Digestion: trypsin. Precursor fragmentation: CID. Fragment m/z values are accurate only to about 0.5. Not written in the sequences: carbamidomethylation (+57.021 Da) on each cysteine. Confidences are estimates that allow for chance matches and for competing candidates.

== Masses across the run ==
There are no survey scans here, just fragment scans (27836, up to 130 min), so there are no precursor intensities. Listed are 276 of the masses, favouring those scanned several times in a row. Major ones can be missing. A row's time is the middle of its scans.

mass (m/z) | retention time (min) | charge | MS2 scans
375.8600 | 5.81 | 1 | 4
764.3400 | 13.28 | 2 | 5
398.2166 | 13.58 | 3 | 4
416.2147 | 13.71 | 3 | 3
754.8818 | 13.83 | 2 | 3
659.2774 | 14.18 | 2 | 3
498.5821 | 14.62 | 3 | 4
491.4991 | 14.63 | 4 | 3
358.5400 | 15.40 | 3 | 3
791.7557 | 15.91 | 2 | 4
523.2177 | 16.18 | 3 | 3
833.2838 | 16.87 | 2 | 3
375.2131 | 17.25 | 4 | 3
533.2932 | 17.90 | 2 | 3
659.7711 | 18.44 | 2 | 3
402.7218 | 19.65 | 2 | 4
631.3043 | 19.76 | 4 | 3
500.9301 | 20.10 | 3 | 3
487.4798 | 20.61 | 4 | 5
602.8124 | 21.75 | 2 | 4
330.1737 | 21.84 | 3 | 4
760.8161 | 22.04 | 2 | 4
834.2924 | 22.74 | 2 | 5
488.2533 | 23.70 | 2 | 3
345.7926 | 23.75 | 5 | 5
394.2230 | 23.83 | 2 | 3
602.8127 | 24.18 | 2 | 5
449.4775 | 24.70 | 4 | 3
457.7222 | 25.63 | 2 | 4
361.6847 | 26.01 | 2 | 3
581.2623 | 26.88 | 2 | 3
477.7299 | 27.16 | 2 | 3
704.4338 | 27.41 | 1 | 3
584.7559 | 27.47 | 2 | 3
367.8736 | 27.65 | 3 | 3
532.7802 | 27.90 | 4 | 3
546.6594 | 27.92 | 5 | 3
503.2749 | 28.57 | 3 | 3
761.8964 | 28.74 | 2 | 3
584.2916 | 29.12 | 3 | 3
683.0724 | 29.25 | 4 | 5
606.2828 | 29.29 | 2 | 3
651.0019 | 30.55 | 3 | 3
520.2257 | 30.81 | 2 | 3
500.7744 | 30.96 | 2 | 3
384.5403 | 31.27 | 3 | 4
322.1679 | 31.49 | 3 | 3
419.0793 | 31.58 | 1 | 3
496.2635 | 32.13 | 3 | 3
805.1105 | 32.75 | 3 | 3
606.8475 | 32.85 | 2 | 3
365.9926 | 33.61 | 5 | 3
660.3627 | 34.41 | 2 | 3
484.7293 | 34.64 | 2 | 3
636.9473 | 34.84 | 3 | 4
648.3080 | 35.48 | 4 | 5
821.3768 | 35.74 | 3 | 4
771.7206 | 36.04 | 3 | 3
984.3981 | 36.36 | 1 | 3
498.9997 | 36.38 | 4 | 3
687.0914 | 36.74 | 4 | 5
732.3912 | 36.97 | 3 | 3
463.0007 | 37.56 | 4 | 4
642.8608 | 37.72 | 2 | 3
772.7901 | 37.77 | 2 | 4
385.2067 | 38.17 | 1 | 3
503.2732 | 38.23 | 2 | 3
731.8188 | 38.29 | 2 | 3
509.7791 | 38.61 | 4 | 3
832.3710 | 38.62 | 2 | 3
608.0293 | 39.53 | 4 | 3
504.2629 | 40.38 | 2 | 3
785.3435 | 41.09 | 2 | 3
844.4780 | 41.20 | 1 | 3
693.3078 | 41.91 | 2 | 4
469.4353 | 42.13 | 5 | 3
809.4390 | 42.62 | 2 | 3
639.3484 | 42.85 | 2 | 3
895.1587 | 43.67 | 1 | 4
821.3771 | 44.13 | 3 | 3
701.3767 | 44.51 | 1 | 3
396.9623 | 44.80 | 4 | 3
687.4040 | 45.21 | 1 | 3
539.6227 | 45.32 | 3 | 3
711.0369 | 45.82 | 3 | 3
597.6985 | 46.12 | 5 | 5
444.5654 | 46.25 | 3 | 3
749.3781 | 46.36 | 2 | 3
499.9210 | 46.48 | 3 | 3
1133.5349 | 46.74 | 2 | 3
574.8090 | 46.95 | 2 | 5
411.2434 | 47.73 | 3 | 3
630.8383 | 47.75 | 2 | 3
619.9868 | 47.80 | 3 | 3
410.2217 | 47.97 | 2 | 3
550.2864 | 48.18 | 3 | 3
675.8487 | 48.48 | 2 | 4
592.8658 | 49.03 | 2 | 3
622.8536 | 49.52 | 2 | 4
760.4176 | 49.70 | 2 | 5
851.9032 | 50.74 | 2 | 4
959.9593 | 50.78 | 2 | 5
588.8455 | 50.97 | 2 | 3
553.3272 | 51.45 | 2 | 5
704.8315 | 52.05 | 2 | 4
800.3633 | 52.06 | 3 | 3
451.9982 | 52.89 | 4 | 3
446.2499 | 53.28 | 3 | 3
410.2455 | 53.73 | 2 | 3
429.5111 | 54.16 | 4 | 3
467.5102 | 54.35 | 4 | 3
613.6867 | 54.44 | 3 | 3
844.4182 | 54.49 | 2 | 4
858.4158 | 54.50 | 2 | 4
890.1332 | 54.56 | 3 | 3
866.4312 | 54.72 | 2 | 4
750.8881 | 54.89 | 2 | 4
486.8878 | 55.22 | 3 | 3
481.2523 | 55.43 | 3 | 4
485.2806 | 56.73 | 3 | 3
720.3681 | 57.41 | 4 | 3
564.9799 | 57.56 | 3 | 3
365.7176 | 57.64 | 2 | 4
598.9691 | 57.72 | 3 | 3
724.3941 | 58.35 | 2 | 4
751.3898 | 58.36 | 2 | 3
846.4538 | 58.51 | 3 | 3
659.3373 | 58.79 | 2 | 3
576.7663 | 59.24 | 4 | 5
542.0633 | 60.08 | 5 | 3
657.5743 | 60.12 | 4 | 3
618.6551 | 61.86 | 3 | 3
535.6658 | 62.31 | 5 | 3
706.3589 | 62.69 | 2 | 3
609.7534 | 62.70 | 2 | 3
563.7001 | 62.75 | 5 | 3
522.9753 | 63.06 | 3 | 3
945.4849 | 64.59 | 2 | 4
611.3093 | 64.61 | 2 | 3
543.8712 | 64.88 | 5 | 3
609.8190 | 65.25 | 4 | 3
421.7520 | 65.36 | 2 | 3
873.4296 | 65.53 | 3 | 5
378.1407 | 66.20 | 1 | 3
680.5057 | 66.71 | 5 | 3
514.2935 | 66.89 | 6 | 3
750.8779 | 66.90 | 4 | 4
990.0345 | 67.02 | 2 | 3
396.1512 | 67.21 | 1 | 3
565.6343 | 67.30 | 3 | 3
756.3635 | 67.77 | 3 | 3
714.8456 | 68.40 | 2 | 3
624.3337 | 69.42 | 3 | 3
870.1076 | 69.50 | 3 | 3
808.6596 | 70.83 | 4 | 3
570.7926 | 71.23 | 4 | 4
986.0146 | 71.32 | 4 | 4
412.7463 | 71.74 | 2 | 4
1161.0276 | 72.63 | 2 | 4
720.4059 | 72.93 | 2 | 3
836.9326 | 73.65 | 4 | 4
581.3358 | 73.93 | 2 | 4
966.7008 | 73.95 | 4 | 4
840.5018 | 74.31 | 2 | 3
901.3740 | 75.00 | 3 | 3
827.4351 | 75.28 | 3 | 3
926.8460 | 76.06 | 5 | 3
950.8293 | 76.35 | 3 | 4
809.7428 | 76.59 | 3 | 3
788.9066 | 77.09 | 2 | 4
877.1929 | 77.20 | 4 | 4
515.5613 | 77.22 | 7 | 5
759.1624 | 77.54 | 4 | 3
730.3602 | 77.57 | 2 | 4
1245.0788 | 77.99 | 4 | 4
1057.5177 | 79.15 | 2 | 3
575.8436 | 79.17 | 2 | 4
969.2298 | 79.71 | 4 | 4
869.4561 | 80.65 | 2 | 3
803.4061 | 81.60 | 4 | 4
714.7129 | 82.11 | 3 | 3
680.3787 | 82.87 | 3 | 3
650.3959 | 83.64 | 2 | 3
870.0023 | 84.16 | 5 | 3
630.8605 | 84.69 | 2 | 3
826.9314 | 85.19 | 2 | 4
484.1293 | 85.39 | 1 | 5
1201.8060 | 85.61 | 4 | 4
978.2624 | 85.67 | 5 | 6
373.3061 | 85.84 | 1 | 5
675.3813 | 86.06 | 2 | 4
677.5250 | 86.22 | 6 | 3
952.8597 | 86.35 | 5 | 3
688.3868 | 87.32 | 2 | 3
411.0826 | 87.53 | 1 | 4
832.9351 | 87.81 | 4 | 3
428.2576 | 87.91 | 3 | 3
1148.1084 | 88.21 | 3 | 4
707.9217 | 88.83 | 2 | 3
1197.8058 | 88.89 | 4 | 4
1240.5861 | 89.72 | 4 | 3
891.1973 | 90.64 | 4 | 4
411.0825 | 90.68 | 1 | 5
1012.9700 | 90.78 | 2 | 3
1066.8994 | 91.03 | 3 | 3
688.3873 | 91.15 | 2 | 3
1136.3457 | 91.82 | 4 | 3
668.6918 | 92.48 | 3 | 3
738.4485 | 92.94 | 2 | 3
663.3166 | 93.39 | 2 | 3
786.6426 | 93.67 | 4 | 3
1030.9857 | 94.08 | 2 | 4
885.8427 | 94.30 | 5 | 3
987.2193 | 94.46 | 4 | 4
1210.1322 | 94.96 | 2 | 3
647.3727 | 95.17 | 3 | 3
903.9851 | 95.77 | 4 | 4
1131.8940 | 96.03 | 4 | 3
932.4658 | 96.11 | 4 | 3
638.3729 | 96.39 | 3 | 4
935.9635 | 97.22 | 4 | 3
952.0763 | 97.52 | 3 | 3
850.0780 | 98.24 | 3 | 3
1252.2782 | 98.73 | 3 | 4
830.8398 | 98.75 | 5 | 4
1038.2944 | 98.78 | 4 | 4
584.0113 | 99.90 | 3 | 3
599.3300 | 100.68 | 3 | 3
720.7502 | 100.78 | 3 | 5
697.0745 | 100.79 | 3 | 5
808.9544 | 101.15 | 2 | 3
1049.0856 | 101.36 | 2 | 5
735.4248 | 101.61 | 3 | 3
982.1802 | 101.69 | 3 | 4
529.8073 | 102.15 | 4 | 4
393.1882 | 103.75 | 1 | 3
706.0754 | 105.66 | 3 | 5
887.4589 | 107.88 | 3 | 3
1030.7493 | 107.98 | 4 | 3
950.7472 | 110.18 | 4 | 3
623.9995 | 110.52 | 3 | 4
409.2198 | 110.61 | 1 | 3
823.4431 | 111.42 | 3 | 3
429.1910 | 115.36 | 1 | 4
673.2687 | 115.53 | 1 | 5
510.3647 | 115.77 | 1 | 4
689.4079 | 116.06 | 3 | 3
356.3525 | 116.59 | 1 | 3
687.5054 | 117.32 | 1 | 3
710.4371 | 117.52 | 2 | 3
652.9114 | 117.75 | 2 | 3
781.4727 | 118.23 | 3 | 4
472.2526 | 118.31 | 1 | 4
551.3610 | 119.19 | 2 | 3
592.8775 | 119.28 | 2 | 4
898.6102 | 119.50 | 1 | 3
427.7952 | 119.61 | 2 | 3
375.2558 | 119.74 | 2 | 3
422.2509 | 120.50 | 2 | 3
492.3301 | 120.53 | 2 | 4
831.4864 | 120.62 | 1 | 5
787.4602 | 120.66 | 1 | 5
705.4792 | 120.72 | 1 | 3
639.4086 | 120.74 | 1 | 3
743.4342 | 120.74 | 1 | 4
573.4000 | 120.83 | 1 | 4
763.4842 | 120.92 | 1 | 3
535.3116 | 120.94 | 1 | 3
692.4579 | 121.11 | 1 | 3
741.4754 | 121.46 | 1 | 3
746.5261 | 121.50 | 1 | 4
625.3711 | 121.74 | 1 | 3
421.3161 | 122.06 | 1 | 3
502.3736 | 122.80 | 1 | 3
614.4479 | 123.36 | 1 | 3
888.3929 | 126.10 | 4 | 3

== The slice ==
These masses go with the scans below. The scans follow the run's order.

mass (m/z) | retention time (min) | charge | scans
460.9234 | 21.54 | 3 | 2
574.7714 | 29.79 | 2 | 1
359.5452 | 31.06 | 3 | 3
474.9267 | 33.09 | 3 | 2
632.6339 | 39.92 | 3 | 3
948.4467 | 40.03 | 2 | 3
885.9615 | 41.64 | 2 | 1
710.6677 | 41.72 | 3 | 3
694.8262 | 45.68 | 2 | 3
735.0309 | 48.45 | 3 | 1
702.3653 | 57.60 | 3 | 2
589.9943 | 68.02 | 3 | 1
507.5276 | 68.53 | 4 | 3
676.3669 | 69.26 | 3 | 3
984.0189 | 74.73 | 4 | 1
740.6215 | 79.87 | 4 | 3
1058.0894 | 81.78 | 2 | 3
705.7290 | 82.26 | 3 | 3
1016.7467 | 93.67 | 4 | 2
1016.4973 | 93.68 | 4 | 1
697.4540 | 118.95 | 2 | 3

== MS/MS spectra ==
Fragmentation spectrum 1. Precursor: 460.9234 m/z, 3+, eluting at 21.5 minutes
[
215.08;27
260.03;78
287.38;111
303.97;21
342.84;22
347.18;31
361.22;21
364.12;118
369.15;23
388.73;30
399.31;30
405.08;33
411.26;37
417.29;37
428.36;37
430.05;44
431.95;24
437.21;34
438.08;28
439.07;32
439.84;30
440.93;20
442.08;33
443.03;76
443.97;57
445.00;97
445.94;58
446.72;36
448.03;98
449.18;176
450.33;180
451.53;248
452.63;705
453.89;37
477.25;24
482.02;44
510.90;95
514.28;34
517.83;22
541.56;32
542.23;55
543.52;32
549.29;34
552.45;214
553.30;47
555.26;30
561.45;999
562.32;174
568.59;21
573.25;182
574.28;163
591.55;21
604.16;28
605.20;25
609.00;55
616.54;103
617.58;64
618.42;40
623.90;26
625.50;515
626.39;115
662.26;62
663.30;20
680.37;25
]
Rank 1: MKTFTAKPETVK
Confidence: 0.99
Fragment matches: 347.18 y_3, 573.25 y_5, 287.38 y_5^2, 510.90 y_9^2, 561.45 y_10^2, 625.50 y_11^2, 260.03 b_2, 361.22 b_3, 680.37 b_6, 552.45 y_10-H2O^2

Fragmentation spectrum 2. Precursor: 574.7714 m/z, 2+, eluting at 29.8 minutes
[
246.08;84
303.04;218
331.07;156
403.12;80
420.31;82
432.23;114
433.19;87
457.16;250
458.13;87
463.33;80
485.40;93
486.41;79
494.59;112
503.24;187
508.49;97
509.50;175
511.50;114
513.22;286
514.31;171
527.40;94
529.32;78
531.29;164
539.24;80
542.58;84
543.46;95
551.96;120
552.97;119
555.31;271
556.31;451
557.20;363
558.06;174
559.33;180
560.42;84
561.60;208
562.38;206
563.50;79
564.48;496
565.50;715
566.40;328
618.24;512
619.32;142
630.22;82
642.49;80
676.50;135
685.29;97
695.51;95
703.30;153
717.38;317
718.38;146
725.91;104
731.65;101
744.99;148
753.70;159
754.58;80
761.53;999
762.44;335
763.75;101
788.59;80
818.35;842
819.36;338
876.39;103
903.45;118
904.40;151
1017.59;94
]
Rank 1: CGITVDQAER
Confidence: 0.98
Fragment matches: 503.24 y_4, 618.24 y_5, 717.38 y_6, 818.35 y_7, 331.07 b_3, 432.23 b_4, 531.29 b_5, 513.22 b_5-H2O, 303.04 a_3, 565.50 prec-H2O^2, 619.32 y_5+i, 718.38 y_6+i, 819.36 y_7+i

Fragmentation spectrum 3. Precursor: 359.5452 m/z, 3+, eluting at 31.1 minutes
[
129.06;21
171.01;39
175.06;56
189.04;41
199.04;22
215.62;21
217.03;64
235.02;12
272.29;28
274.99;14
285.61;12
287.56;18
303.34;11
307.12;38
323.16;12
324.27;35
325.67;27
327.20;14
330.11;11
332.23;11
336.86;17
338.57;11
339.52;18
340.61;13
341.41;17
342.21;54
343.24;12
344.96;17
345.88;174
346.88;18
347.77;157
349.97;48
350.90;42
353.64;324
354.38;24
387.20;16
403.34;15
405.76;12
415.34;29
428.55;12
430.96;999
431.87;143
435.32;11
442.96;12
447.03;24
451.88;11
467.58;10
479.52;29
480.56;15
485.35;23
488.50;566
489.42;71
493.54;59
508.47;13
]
Rank 1: TDK(ac)FIVRR
Confidence: 0.95
Fragment matches: 175.06 y_1, 272.29 y_4^2, 345.88 y_5^2, 430.96 y_6^2, 488.50 y_7^2, 217.03 b_2, 324.27 b_5^2, 199.04 b_2-H2O, 189.04 a_2, 353.64 prec-H2O^3

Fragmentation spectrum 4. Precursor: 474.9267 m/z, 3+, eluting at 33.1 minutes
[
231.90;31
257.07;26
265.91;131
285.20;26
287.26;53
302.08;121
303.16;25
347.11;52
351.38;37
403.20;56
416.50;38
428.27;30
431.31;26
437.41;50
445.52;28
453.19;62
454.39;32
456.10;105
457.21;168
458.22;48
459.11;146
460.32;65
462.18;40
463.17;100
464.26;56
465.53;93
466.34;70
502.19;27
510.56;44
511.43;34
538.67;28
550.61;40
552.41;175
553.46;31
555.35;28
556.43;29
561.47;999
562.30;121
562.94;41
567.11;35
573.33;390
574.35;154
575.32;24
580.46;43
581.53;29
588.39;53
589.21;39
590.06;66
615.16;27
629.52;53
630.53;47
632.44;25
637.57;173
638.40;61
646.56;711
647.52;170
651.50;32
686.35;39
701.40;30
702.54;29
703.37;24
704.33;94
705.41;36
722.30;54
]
Relative to scan 1, this peptide measures about 42.01 Da heavier. Shared peaks include that scan's y_5 and y_10^2. Moved by the same mass, divided by the ion's charge: that scan's b_2 to 302.08, b_3 to 403.20, b_6 to 722.30, y_11^2 to 646.56.
Rank 1: MK(ac)TFTAKPETVK
Confidence: 0.98
Fragment matches: 573.33 y_5, 701.40 y_6, 561.47 y_10^2, 646.56 y_11^2, 302.08 b_2, 403.20 b_3, 722.30 b_6, 552.41 y_10-H2O^2, 637.57 y_11-H2O^2, 704.33 b_6-H2O, 465.53 b_8-H2O^2, 574.35 y_5+i, 705.41 b_6-H2O+i

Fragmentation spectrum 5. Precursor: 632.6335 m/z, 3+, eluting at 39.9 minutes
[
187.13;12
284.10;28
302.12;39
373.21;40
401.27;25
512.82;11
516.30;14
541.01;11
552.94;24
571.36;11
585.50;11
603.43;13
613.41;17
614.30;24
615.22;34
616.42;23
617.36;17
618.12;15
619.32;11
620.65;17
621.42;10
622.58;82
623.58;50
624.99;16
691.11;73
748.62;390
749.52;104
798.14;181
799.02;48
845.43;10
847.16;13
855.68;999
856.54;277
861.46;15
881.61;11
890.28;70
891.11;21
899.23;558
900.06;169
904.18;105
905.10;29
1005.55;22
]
Rank 1: VSDVDEFGSVEAQEEKK
Confidence: 0.90
Fragment matches: 552.94 y_10^2, 691.11 y_12^2, 748.62 y_13^2, 798.14 y_14^2, 855.68 y_15^2, 899.23 y_16^2, 302.12 b_3, 401.27 b_4, 284.10 b_3-H2O, 373.21 a_4

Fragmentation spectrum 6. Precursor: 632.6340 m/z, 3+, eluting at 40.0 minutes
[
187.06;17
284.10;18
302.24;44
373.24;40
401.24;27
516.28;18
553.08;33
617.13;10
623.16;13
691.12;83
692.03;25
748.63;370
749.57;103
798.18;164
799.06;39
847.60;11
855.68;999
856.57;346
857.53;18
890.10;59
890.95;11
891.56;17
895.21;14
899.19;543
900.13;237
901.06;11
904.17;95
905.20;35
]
The same precursor as scan 5 and at about the same time. Shared peaks include that scan's b_3, b_4, y_10^2, y_12^2, y_13^2, y_14^2, y_15^2 and y_16^2.
Rank 1: VSDVDEFGSVEAQEEKK
Confidence: 0.90
Fragment matches: 553.08 y_10^2, 691.12 y_12^2, 748.63 y_13^2, 798.18 y_14^2, 855.68 y_15^2, 899.19 y_16^2, 302.24 b_3, 401.24 b_4, 890.10 y_16-H2O^2, 373.24 a_4

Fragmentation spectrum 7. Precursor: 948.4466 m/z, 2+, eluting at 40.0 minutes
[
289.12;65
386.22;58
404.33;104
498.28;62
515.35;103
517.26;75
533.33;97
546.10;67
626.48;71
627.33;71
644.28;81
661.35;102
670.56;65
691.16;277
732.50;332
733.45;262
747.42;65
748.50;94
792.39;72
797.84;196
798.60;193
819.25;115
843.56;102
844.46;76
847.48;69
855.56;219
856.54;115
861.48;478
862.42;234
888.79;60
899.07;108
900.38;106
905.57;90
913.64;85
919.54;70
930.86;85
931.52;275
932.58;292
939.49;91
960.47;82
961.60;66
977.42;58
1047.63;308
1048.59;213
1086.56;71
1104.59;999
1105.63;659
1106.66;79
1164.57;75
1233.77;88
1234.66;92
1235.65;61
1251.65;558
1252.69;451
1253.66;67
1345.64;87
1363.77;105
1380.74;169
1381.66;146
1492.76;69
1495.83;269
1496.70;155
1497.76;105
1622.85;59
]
Same neutral mass as scan 5, in a different charge state and at about the same time. Shared peaks include scan 5's y_12^2, y_13^2, y_15^2 and y_16^2.
Rank 1: VSDVDEFGSVEAQEEKK
Confidence: 0.99
Fragment matches: 404.33 y_3, 533.33 y_4, 661.35 y_5, 732.50 y_6, 861.48 y_7, 960.47 y_8, 1047.63 y_9, 1104.59 y_10, 1251.65 y_11, 626.48 y_11^2, 1380.74 y_12, 691.16 y_12^2, 1495.83 y_13, 748.50 y_13^2, 855.56 y_15^2, 899.07 y_16^2, 792.39 b_7, 1164.57 b_11, 1235.65 b_12, 1363.77 b_13, 1492.76 b_14, 386.22 y_3-H2O, 843.56 y_7-H2O, 1086.56 y_10-H2O, 1233.77 y_11-H2O, 1234.66 y_11-NH3, 498.28 b_5-H2O, 627.33 b_6-H2O, 919.54 b_9-NH3, 1345.64 b_13-H2O, 515.35 y_4-H2O or y_9-H2O^2, 939.49 prec-H2O^2, 862.42 y_7+i, 1048.59 y_9+i, 1105.63 y_10+i, 1252.69 y_11+i, 1381.66 y_12+i, 1496.70 y_13+i

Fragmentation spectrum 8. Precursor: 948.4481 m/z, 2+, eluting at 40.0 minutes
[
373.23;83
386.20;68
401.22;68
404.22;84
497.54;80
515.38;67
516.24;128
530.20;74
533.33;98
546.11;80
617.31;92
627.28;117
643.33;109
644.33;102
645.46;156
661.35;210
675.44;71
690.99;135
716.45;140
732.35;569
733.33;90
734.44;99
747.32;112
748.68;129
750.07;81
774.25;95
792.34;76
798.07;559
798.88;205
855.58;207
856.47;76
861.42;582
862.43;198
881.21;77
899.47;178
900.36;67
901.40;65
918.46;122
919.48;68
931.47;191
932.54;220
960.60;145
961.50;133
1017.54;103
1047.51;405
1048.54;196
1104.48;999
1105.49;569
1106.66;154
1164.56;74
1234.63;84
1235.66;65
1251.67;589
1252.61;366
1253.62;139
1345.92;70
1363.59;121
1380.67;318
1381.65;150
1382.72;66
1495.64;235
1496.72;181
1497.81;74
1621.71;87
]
Same neutral mass as scan 6, at another charge and at about the same time. Shared peaks include that scan's b_4, y_12^2, y_13^2, y_14^2 and y_15^2.
Rank 1: VSDVDEFGSVEAQEEKK
Confidence: 0.99
Fragment matches: 404.22 y_3, 533.33 y_4, 661.35 y_5, 732.35 y_6, 861.42 y_7, 960.60 y_8, 1047.51 y_9, 1104.48 y_10, 1251.67 y_11, 1380.67 y_12, 690.99 y_12^2, 1495.64 y_13, 748.68 y_13^2, 798.07 y_14^2, 855.58 y_15^2, 401.22 b_4, 516.24 b_5, 792.34 b_7, 1164.56 b_11, 1363.59 b_13, 1621.71 b_15, 386.20 y_3-H2O, 643.33 y_5-H2O, 1234.63 y_11-NH3, 627.28 b_6-H2O, 774.25 b_7-H2O, 918.46 b_9-H2O, 1017.54 b_10-H2O, 373.23 a_4, 617.31 a_6, 733.33 y_6+i, 862.43 y_7+i, 919.48 b_9-H2O+i, 1048.54 y_9+i, 1105.49 y_10+i, 1252.61 y_11+i, 1381.65 y_12+i, 1496.72 y_13+i

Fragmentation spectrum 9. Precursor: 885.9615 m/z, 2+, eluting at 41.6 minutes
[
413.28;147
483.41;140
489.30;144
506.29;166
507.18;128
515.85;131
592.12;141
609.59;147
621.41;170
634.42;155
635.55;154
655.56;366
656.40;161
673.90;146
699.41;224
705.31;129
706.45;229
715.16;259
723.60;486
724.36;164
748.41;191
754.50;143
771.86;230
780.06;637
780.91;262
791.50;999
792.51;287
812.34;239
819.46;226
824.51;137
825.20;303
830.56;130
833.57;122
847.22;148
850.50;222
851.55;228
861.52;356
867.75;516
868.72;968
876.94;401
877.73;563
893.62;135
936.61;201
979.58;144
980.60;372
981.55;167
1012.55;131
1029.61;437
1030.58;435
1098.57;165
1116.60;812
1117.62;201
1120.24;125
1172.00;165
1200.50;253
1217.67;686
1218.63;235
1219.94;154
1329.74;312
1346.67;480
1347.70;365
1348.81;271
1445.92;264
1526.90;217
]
Rank 1: IVLVETSHTGNMGSVAR
Confidence: 0.99
Fragment matches: 489.30 y_5, 791.50 y_8, 1029.61 y_10, 1116.60 y_11, 1217.67 y_12, 609.59 y_12^2, 1346.67 y_13, 673.90 y_13^2, 1445.92 y_14, 723.60 y_14^2, 780.06 y_15^2, 655.56 b_6, 980.60 b_9, 1012.55 y_10-NH3, 1098.57 y_11-H2O, 851.55 a_8, 876.94 prec-H2O^2, 656.40 b_6+i, 792.51 y_8+i, 981.55 b_9+i, 1117.62 y_11+i, 1218.63 y_12+i, 1347.70 y_13+i

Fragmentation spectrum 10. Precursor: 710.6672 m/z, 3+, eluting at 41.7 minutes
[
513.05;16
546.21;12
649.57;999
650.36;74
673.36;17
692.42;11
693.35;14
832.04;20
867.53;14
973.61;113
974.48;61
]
Rank 1: LAPDAYNNQIEYEHRAPE
Confidence: 0.60
Fragment matches: 832.04 y_13^2, 973.61 y_16^2, 649.57 y_16^3

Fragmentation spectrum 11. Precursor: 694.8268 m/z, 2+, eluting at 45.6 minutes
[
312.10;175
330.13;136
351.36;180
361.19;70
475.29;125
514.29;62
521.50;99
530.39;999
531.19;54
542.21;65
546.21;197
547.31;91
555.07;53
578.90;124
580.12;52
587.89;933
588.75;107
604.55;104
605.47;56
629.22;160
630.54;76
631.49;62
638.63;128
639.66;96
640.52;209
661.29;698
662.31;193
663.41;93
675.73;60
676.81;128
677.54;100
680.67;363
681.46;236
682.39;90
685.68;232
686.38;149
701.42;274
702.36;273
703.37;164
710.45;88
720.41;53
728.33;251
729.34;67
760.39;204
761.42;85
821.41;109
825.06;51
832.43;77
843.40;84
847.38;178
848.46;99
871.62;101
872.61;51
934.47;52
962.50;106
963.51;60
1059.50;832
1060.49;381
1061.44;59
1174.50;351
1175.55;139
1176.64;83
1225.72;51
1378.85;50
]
Rank 1: unknown

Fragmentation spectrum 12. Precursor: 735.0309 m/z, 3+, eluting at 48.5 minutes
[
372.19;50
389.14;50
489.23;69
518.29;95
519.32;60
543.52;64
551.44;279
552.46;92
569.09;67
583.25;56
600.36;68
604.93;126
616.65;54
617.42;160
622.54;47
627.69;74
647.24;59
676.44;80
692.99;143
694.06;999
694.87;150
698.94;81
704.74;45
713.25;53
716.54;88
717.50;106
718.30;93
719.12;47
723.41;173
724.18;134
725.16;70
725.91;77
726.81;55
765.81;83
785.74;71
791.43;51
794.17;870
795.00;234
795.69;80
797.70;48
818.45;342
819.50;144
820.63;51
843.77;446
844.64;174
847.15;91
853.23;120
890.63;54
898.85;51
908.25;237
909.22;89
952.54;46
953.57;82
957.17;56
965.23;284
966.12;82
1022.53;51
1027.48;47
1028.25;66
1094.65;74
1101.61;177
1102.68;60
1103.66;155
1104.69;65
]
Rank 1: CNNEVGNTLTLEQLKAENR
Confidence: 0.90
Fragment matches: 489.23 y_4, 765.81 y_13^2, 843.77 y_15^2, 908.25 y_16^2, 965.23 y_17^2, 389.14 b_3, 518.29 b_4, 1103.66 b_10, 372.19 b_3-NH3, 617.42 y_5 or b_5, 794.17 y_14^2 or b_14^2, 1104.69 b_10+i

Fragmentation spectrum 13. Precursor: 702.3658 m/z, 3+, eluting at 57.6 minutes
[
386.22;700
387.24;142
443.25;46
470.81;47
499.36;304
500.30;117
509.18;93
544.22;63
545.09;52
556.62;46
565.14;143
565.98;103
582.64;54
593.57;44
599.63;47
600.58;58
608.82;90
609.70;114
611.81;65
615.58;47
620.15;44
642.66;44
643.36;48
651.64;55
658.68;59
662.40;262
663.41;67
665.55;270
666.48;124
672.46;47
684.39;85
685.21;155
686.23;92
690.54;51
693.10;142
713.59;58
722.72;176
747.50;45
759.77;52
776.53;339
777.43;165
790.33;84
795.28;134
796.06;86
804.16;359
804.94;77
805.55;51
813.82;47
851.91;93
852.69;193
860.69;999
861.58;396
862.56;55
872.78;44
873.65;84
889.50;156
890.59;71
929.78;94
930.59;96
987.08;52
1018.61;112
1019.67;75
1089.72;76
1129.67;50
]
Rank 1: TREKVEAAMAELNYIPNR
Confidence: 0.99
Fragment matches: 386.22 y_3, 499.36 y_4, 662.40 y_5, 776.53 y_6, 889.50 y_7, 1018.61 y_8, 1089.72 y_9, 608.82 b_11^2, 665.55 b_12^2, 722.72 b_13^2, 804.16 b_14^2, 860.69 b_15^2, 500.30 y_4+i, 663.41 y_5+i, 777.43 y_6+i, 890.59 y_7+i, 1019.67 y_8+i

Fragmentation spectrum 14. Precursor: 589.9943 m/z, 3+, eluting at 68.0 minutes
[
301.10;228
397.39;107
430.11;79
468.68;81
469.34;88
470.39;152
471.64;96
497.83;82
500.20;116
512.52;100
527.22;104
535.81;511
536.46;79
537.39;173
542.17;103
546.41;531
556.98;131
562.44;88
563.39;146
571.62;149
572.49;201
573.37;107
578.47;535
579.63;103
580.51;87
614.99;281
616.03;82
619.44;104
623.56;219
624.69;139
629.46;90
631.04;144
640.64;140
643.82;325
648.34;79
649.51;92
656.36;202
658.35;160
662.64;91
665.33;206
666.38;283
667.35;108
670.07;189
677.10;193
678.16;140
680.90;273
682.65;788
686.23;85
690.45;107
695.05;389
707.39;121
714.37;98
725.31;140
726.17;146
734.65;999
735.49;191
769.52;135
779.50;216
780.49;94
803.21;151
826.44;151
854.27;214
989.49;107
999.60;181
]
Rank 1: YHEILIGYLEYVKK
Confidence: 0.99
Fragment matches: 537.39 y_4, 666.38 y_5, 779.50 y_6, 999.60 y_8, 500.20 y_8^2, 556.98 y_9^2, 670.07 y_11^2, 734.65 y_12^2, 803.21 y_13^2, 535.81 y_13^3, 301.10 b_2, 430.11 b_3, 656.36 b_5, 769.52 b_6, 826.44 b_7, 989.49 b_8, 648.34 y_5-H2O, 667.35 y_5+i, 780.49 y_6+i

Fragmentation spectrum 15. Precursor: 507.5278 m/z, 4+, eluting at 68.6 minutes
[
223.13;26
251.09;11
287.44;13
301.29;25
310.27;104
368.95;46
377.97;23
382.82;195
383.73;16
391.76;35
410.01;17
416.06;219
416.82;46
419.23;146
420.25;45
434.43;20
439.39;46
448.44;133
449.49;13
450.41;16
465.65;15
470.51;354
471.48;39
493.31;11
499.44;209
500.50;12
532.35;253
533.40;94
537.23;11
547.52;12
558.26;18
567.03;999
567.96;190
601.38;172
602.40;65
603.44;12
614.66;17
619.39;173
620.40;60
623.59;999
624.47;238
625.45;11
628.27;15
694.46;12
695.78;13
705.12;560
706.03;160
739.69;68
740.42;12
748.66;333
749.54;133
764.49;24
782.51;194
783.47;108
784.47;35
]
Rank 1: RVYISYLDSVHFFRPK
Confidence: 0.99
Fragment matches: 567.03 y_9^2, 623.59 y_10^2, 705.12 y_11^2, 470.51 y_11^3, 748.66 y_12^2, 499.44 y_12^3, 419.23 b_3, 532.35 b_4, 619.39 b_5, 310.27 b_5^2, 782.51 b_6, 391.76 b_6^2, 448.44 b_7^2, 601.38 b_5-H2O, 764.49 b_6-H2O, 420.25 b_3+i, 533.40 b_4+i, 620.40 b_5+i, 783.47 b_6+i

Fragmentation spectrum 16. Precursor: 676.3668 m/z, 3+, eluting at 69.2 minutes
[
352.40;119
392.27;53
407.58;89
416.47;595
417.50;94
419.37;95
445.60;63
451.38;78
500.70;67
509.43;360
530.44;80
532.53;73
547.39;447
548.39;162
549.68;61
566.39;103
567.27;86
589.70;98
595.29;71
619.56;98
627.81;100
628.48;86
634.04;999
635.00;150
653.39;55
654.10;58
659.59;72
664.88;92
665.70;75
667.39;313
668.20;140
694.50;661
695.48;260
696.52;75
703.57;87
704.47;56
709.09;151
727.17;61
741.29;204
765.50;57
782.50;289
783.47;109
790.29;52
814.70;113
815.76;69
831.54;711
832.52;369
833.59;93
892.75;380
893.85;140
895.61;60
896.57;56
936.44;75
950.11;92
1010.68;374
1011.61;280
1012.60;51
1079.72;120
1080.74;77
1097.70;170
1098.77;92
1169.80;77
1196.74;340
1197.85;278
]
Same neutral mass as scan 15, in a different charge state. Recurring here: that scan's b_3, b_4, b_5 and b_6.
Rank 1: RVYISYLDSVHFFRPK
Confidence: 0.99
Fragment matches: 547.39 y_4, 694.50 y_5, 831.54 y_6, 509.43 y_8^2, 419.37 b_3, 532.53 b_4, 619.56 b_5, 782.50 b_6, 895.61 b_7, 1010.68 b_8, 1097.70 b_9, 1196.74 b_10, 667.39 b_11^2, 741.29 b_12^2, 814.70 b_13^2, 892.75 b_14^2, 627.81 b_15^3, 530.44 y_4-NH3, 765.50 b_6-NH3, 548.39 y_4+i, 695.48 y_5+i, 783.47 b_6+i, 832.52 y_6+i, 1011.61 b_8+i, 1098.77 b_9+i, 1197.85 b_10+i

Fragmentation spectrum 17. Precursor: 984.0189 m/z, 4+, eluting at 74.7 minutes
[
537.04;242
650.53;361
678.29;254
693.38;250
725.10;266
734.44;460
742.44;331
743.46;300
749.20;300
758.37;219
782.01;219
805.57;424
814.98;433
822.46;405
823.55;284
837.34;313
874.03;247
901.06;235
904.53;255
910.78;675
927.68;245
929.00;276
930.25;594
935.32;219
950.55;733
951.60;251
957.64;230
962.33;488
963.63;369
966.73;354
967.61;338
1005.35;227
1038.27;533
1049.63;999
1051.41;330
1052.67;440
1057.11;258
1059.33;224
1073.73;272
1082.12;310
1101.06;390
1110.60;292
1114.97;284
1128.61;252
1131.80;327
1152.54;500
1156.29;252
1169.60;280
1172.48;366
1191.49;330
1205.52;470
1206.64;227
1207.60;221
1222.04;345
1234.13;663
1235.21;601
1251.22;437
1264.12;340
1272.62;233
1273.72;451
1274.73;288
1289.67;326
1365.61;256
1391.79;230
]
Rank 1: LDRLDEPSSNKVLPITIHGDAAVTGQGVVQETLNMSK
Confidence: 0.99
Fragment matches: 693.38 y_6, 822.46 y_7, 950.55 y_8, 1049.63 y_9, 1205.52 y_11, 1128.61 y_22^2, 742.44 b_6, 678.29 b_12^2, 1101.06 b_20^2, 758.37 b_21^3, 1172.48 b_22^2, 782.01 b_22^3, 1222.04 b_23^2, 814.98 b_23^3, 1272.62 b_24^2, 1038.27 b_30^3, 1114.97 b_32^3, 1152.54 b_33^3, 1110.60 b_10-NH3, 734.44 b_13^2 or b_20^3, 1234.13 y_24^2 or b_35^3, 951.60 y_8+i, 1206.64 y_11+i

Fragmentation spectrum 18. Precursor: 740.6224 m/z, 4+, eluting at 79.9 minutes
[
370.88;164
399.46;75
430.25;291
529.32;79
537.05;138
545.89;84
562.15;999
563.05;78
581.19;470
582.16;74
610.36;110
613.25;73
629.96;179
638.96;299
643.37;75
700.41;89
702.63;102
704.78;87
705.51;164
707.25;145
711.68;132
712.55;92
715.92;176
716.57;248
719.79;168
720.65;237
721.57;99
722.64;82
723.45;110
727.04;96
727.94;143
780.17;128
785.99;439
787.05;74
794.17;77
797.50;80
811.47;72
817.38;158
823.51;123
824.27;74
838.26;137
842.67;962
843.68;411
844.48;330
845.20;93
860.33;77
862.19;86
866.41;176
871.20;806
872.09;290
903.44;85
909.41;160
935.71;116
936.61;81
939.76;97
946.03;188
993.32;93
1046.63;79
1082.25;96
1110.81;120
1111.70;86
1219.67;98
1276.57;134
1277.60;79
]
Rank 1: none found

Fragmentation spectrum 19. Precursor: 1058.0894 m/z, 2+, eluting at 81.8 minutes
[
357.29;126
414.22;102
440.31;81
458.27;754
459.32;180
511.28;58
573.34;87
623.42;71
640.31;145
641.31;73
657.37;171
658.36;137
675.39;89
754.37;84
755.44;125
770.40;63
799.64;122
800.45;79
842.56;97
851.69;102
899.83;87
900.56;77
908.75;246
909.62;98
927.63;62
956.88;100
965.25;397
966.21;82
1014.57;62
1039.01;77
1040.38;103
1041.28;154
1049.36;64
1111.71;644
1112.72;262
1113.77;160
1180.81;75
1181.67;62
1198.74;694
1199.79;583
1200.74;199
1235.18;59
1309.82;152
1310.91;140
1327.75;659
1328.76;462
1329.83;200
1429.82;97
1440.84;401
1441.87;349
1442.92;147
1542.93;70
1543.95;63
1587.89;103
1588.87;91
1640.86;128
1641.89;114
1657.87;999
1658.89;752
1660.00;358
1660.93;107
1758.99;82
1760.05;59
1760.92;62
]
Rank 1: SVLNNFIESPSKLLDTPIK
Confidence: 0.99
Fragment matches: 357.29 y_3, 458.27 y_4, 573.34 y_5, 799.64 y_7, 927.63 y_8, 1111.71 y_10, 1198.74 y_11, 1327.75 y_12, 1440.84 y_13, 1587.89 y_14, 851.69 y_15^2, 908.75 y_16^2, 965.25 y_17^2, 414.22 b_4, 675.39 b_6, 1429.82 b_13, 1542.93 b_14, 1657.87 b_15, 1758.99 b_16, 440.31 y_4-H2O, 1180.81 y_11-H2O, 1309.82 y_12-H2O, 842.56 y_15-H2O^2, 511.28 b_5-NH3, 657.37 b_6-H2O, 770.40 b_7-H2O, 900.56 b_8-NH3, 1640.86 b_15-NH3, 459.32 y_4+i, 800.45 y_7+i, 1112.72 y_10+i, 1199.79 y_11+i, 1310.91 y_12-H2O+i, 1328.76 y_12+i, 1441.87 y_13+i, 1543.95 b_14+i, 1588.87 y_14+i, 1641.89 b_15-NH3+i, 1658.89 b_15+i, 1760.05 b_16+i

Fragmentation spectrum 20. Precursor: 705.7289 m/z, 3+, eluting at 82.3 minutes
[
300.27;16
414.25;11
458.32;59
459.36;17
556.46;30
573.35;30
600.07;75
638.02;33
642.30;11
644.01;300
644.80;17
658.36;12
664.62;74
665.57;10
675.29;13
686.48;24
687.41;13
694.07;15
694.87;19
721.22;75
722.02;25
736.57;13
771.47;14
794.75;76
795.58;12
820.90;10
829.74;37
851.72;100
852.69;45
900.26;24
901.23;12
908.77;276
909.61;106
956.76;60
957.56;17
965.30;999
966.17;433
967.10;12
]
Same neutral mass as scan 19, at another charge and at about the same time. Recurring here: scan 19's y_4, y_5, y_15^2, y_16^2 and y_17^2.
Rank 1: SVLNNFIESPSKLLDTPIK
Confidence: 0.99
Fragment matches: 458.32 y_4, 573.35 y_5, 686.48 y_6, 600.07 y_11^2, 664.62 y_12^2, 721.22 y_13^2, 794.75 y_14^2, 851.72 y_15^2, 908.77 y_16^2, 965.30 y_17^2, 644.01 y_17^3, 829.74 b_15^2, 459.36 y_4+i, 687.41 y_6+i

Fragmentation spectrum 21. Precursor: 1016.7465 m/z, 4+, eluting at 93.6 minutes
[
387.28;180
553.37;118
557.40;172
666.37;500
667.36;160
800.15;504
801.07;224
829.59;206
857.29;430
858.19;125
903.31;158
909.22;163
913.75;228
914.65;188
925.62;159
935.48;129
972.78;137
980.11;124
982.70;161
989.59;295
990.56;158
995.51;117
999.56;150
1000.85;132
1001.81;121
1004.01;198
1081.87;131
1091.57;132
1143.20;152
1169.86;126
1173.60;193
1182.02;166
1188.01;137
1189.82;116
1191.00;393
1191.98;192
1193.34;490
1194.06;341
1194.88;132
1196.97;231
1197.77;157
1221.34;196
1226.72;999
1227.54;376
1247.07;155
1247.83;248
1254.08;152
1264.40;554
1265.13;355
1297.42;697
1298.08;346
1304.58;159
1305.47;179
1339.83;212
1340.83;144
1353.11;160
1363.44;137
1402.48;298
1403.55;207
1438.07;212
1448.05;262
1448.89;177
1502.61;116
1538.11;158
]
Rank 1: TEFLFMDRDALPTEEEQFAAYKAVAEACGSQAVIVR selected as M+1
Confidence: 0.80
Alternatives: TEFLFMDRDALPTEEEQ(deam)FAAYKAVAEACGSQAVIVR (prob. 0.10)
The 1 Da shift has two readings: isotope or deamidation.
Fragment matches for the first candidate: 387.28 y_3, 557.40 y_5, 829.59 y_8, 989.59 y_9, 1189.82 y_11, 800.15 y_22^3, 909.22 y_25^3, 1226.72 b_10, 1339.83 b_11, 1353.11 b_23^2, 1402.48 b_24^2, 935.48 b_24^3, 1438.07 b_25^2, 1502.61 b_26^2, 1538.11 b_27^2, 1169.86 b_31^3, 1193.34 b_32^3, 1297.42 b_35^3, 1091.57 b_18-H2O^2, 990.56 y_9+i, 1227.54 b_10+i, 1340.83 b_11+i

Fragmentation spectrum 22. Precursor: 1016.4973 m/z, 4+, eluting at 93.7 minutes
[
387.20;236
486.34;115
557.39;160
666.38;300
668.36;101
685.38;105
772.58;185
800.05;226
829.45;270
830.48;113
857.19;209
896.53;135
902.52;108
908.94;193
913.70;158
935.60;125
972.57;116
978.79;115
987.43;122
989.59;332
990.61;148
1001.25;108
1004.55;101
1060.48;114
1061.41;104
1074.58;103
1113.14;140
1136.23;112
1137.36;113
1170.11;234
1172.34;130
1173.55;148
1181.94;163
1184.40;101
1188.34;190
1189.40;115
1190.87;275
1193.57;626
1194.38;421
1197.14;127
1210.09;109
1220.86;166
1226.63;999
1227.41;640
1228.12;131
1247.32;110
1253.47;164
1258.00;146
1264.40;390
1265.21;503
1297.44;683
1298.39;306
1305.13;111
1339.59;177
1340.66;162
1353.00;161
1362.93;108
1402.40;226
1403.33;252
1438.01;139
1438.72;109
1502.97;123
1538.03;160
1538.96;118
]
Rank 1: TEFLFMDRDALPTEEEQFAAYKAVAEACGSQAVIVR
Confidence: 0.99
Fragment matches: 387.20 y_3, 486.34 y_4, 557.39 y_5, 685.38 y_6, 772.58 y_7, 829.45 y_8, 989.59 y_9, 1060.48 y_10, 800.05 y_22^3, 1362.93 y_25^2, 908.94 y_25^3, 1226.63 b_10, 1339.59 b_11, 1136.23 b_19^2, 1253.47 b_21^2, 1353.00 b_23^2, 1402.40 b_24^2, 1438.01 b_25^2, 1538.03 b_27^2, 1193.57 b_32^3, 1297.44 b_35^3, 668.36 y_6-NH3, 972.57 y_9-NH3, 830.48 y_8+i, 990.61 y_9+i, 1340.66 b_11+i

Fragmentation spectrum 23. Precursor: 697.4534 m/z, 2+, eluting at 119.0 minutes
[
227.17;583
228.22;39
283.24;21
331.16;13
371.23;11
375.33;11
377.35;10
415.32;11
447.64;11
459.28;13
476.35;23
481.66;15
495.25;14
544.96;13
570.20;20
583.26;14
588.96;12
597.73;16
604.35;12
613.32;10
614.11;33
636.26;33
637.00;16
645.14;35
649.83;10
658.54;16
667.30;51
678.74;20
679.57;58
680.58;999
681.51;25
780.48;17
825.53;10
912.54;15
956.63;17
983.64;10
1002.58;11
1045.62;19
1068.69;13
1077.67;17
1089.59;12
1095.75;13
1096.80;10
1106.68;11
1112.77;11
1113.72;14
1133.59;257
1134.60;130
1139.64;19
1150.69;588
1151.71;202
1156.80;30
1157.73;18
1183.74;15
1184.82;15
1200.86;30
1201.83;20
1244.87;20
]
Rank 1: none found

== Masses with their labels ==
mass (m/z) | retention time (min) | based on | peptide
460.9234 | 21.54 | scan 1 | MKTFTAKPETVK
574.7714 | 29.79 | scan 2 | CGITVDQAER
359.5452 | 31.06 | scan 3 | TDK(ac)FIVRR
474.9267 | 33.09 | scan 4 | MK(ac)TFTAKPETVK
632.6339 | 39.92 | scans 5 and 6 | VSDVDEFGSVEAQEEKK
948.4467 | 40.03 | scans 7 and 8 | VSDVDEFGSVEAQEEKK
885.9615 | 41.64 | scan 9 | IVLVETSHTGNMGSVAR
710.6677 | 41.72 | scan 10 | LAPDAYNNQIEYEHRAPE (uncertain)
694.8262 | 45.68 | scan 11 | unassigned
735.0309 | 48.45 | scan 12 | CNNEVGNTLTLEQLKAENR
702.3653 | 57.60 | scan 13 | TREKVEAAMAELNYIPNR
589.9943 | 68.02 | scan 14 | YHEILIGYLEYVKK
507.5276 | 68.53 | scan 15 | RVYISYLDSVHFFRPK
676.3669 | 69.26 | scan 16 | RVYISYLDSVHFFRPK
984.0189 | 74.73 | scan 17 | LDRLDEPSSNKVLPITIHGDAAVTGQGVVQETLNMSK
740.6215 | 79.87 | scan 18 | unassigned
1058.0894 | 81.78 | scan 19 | SVLNNFIESPSKLLDTPIK
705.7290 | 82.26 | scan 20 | SVLNNFIESPSKLLDTPIK
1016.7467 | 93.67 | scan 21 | TEFLFMDRDALPTEEEQFAAYKAVAEACGSQAVIVR selected as M+1 (uncertain)
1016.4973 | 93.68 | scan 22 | TEFLFMDRDALPTEEEQFAAYKAVAEACGSQAVIVR
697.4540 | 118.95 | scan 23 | unassigned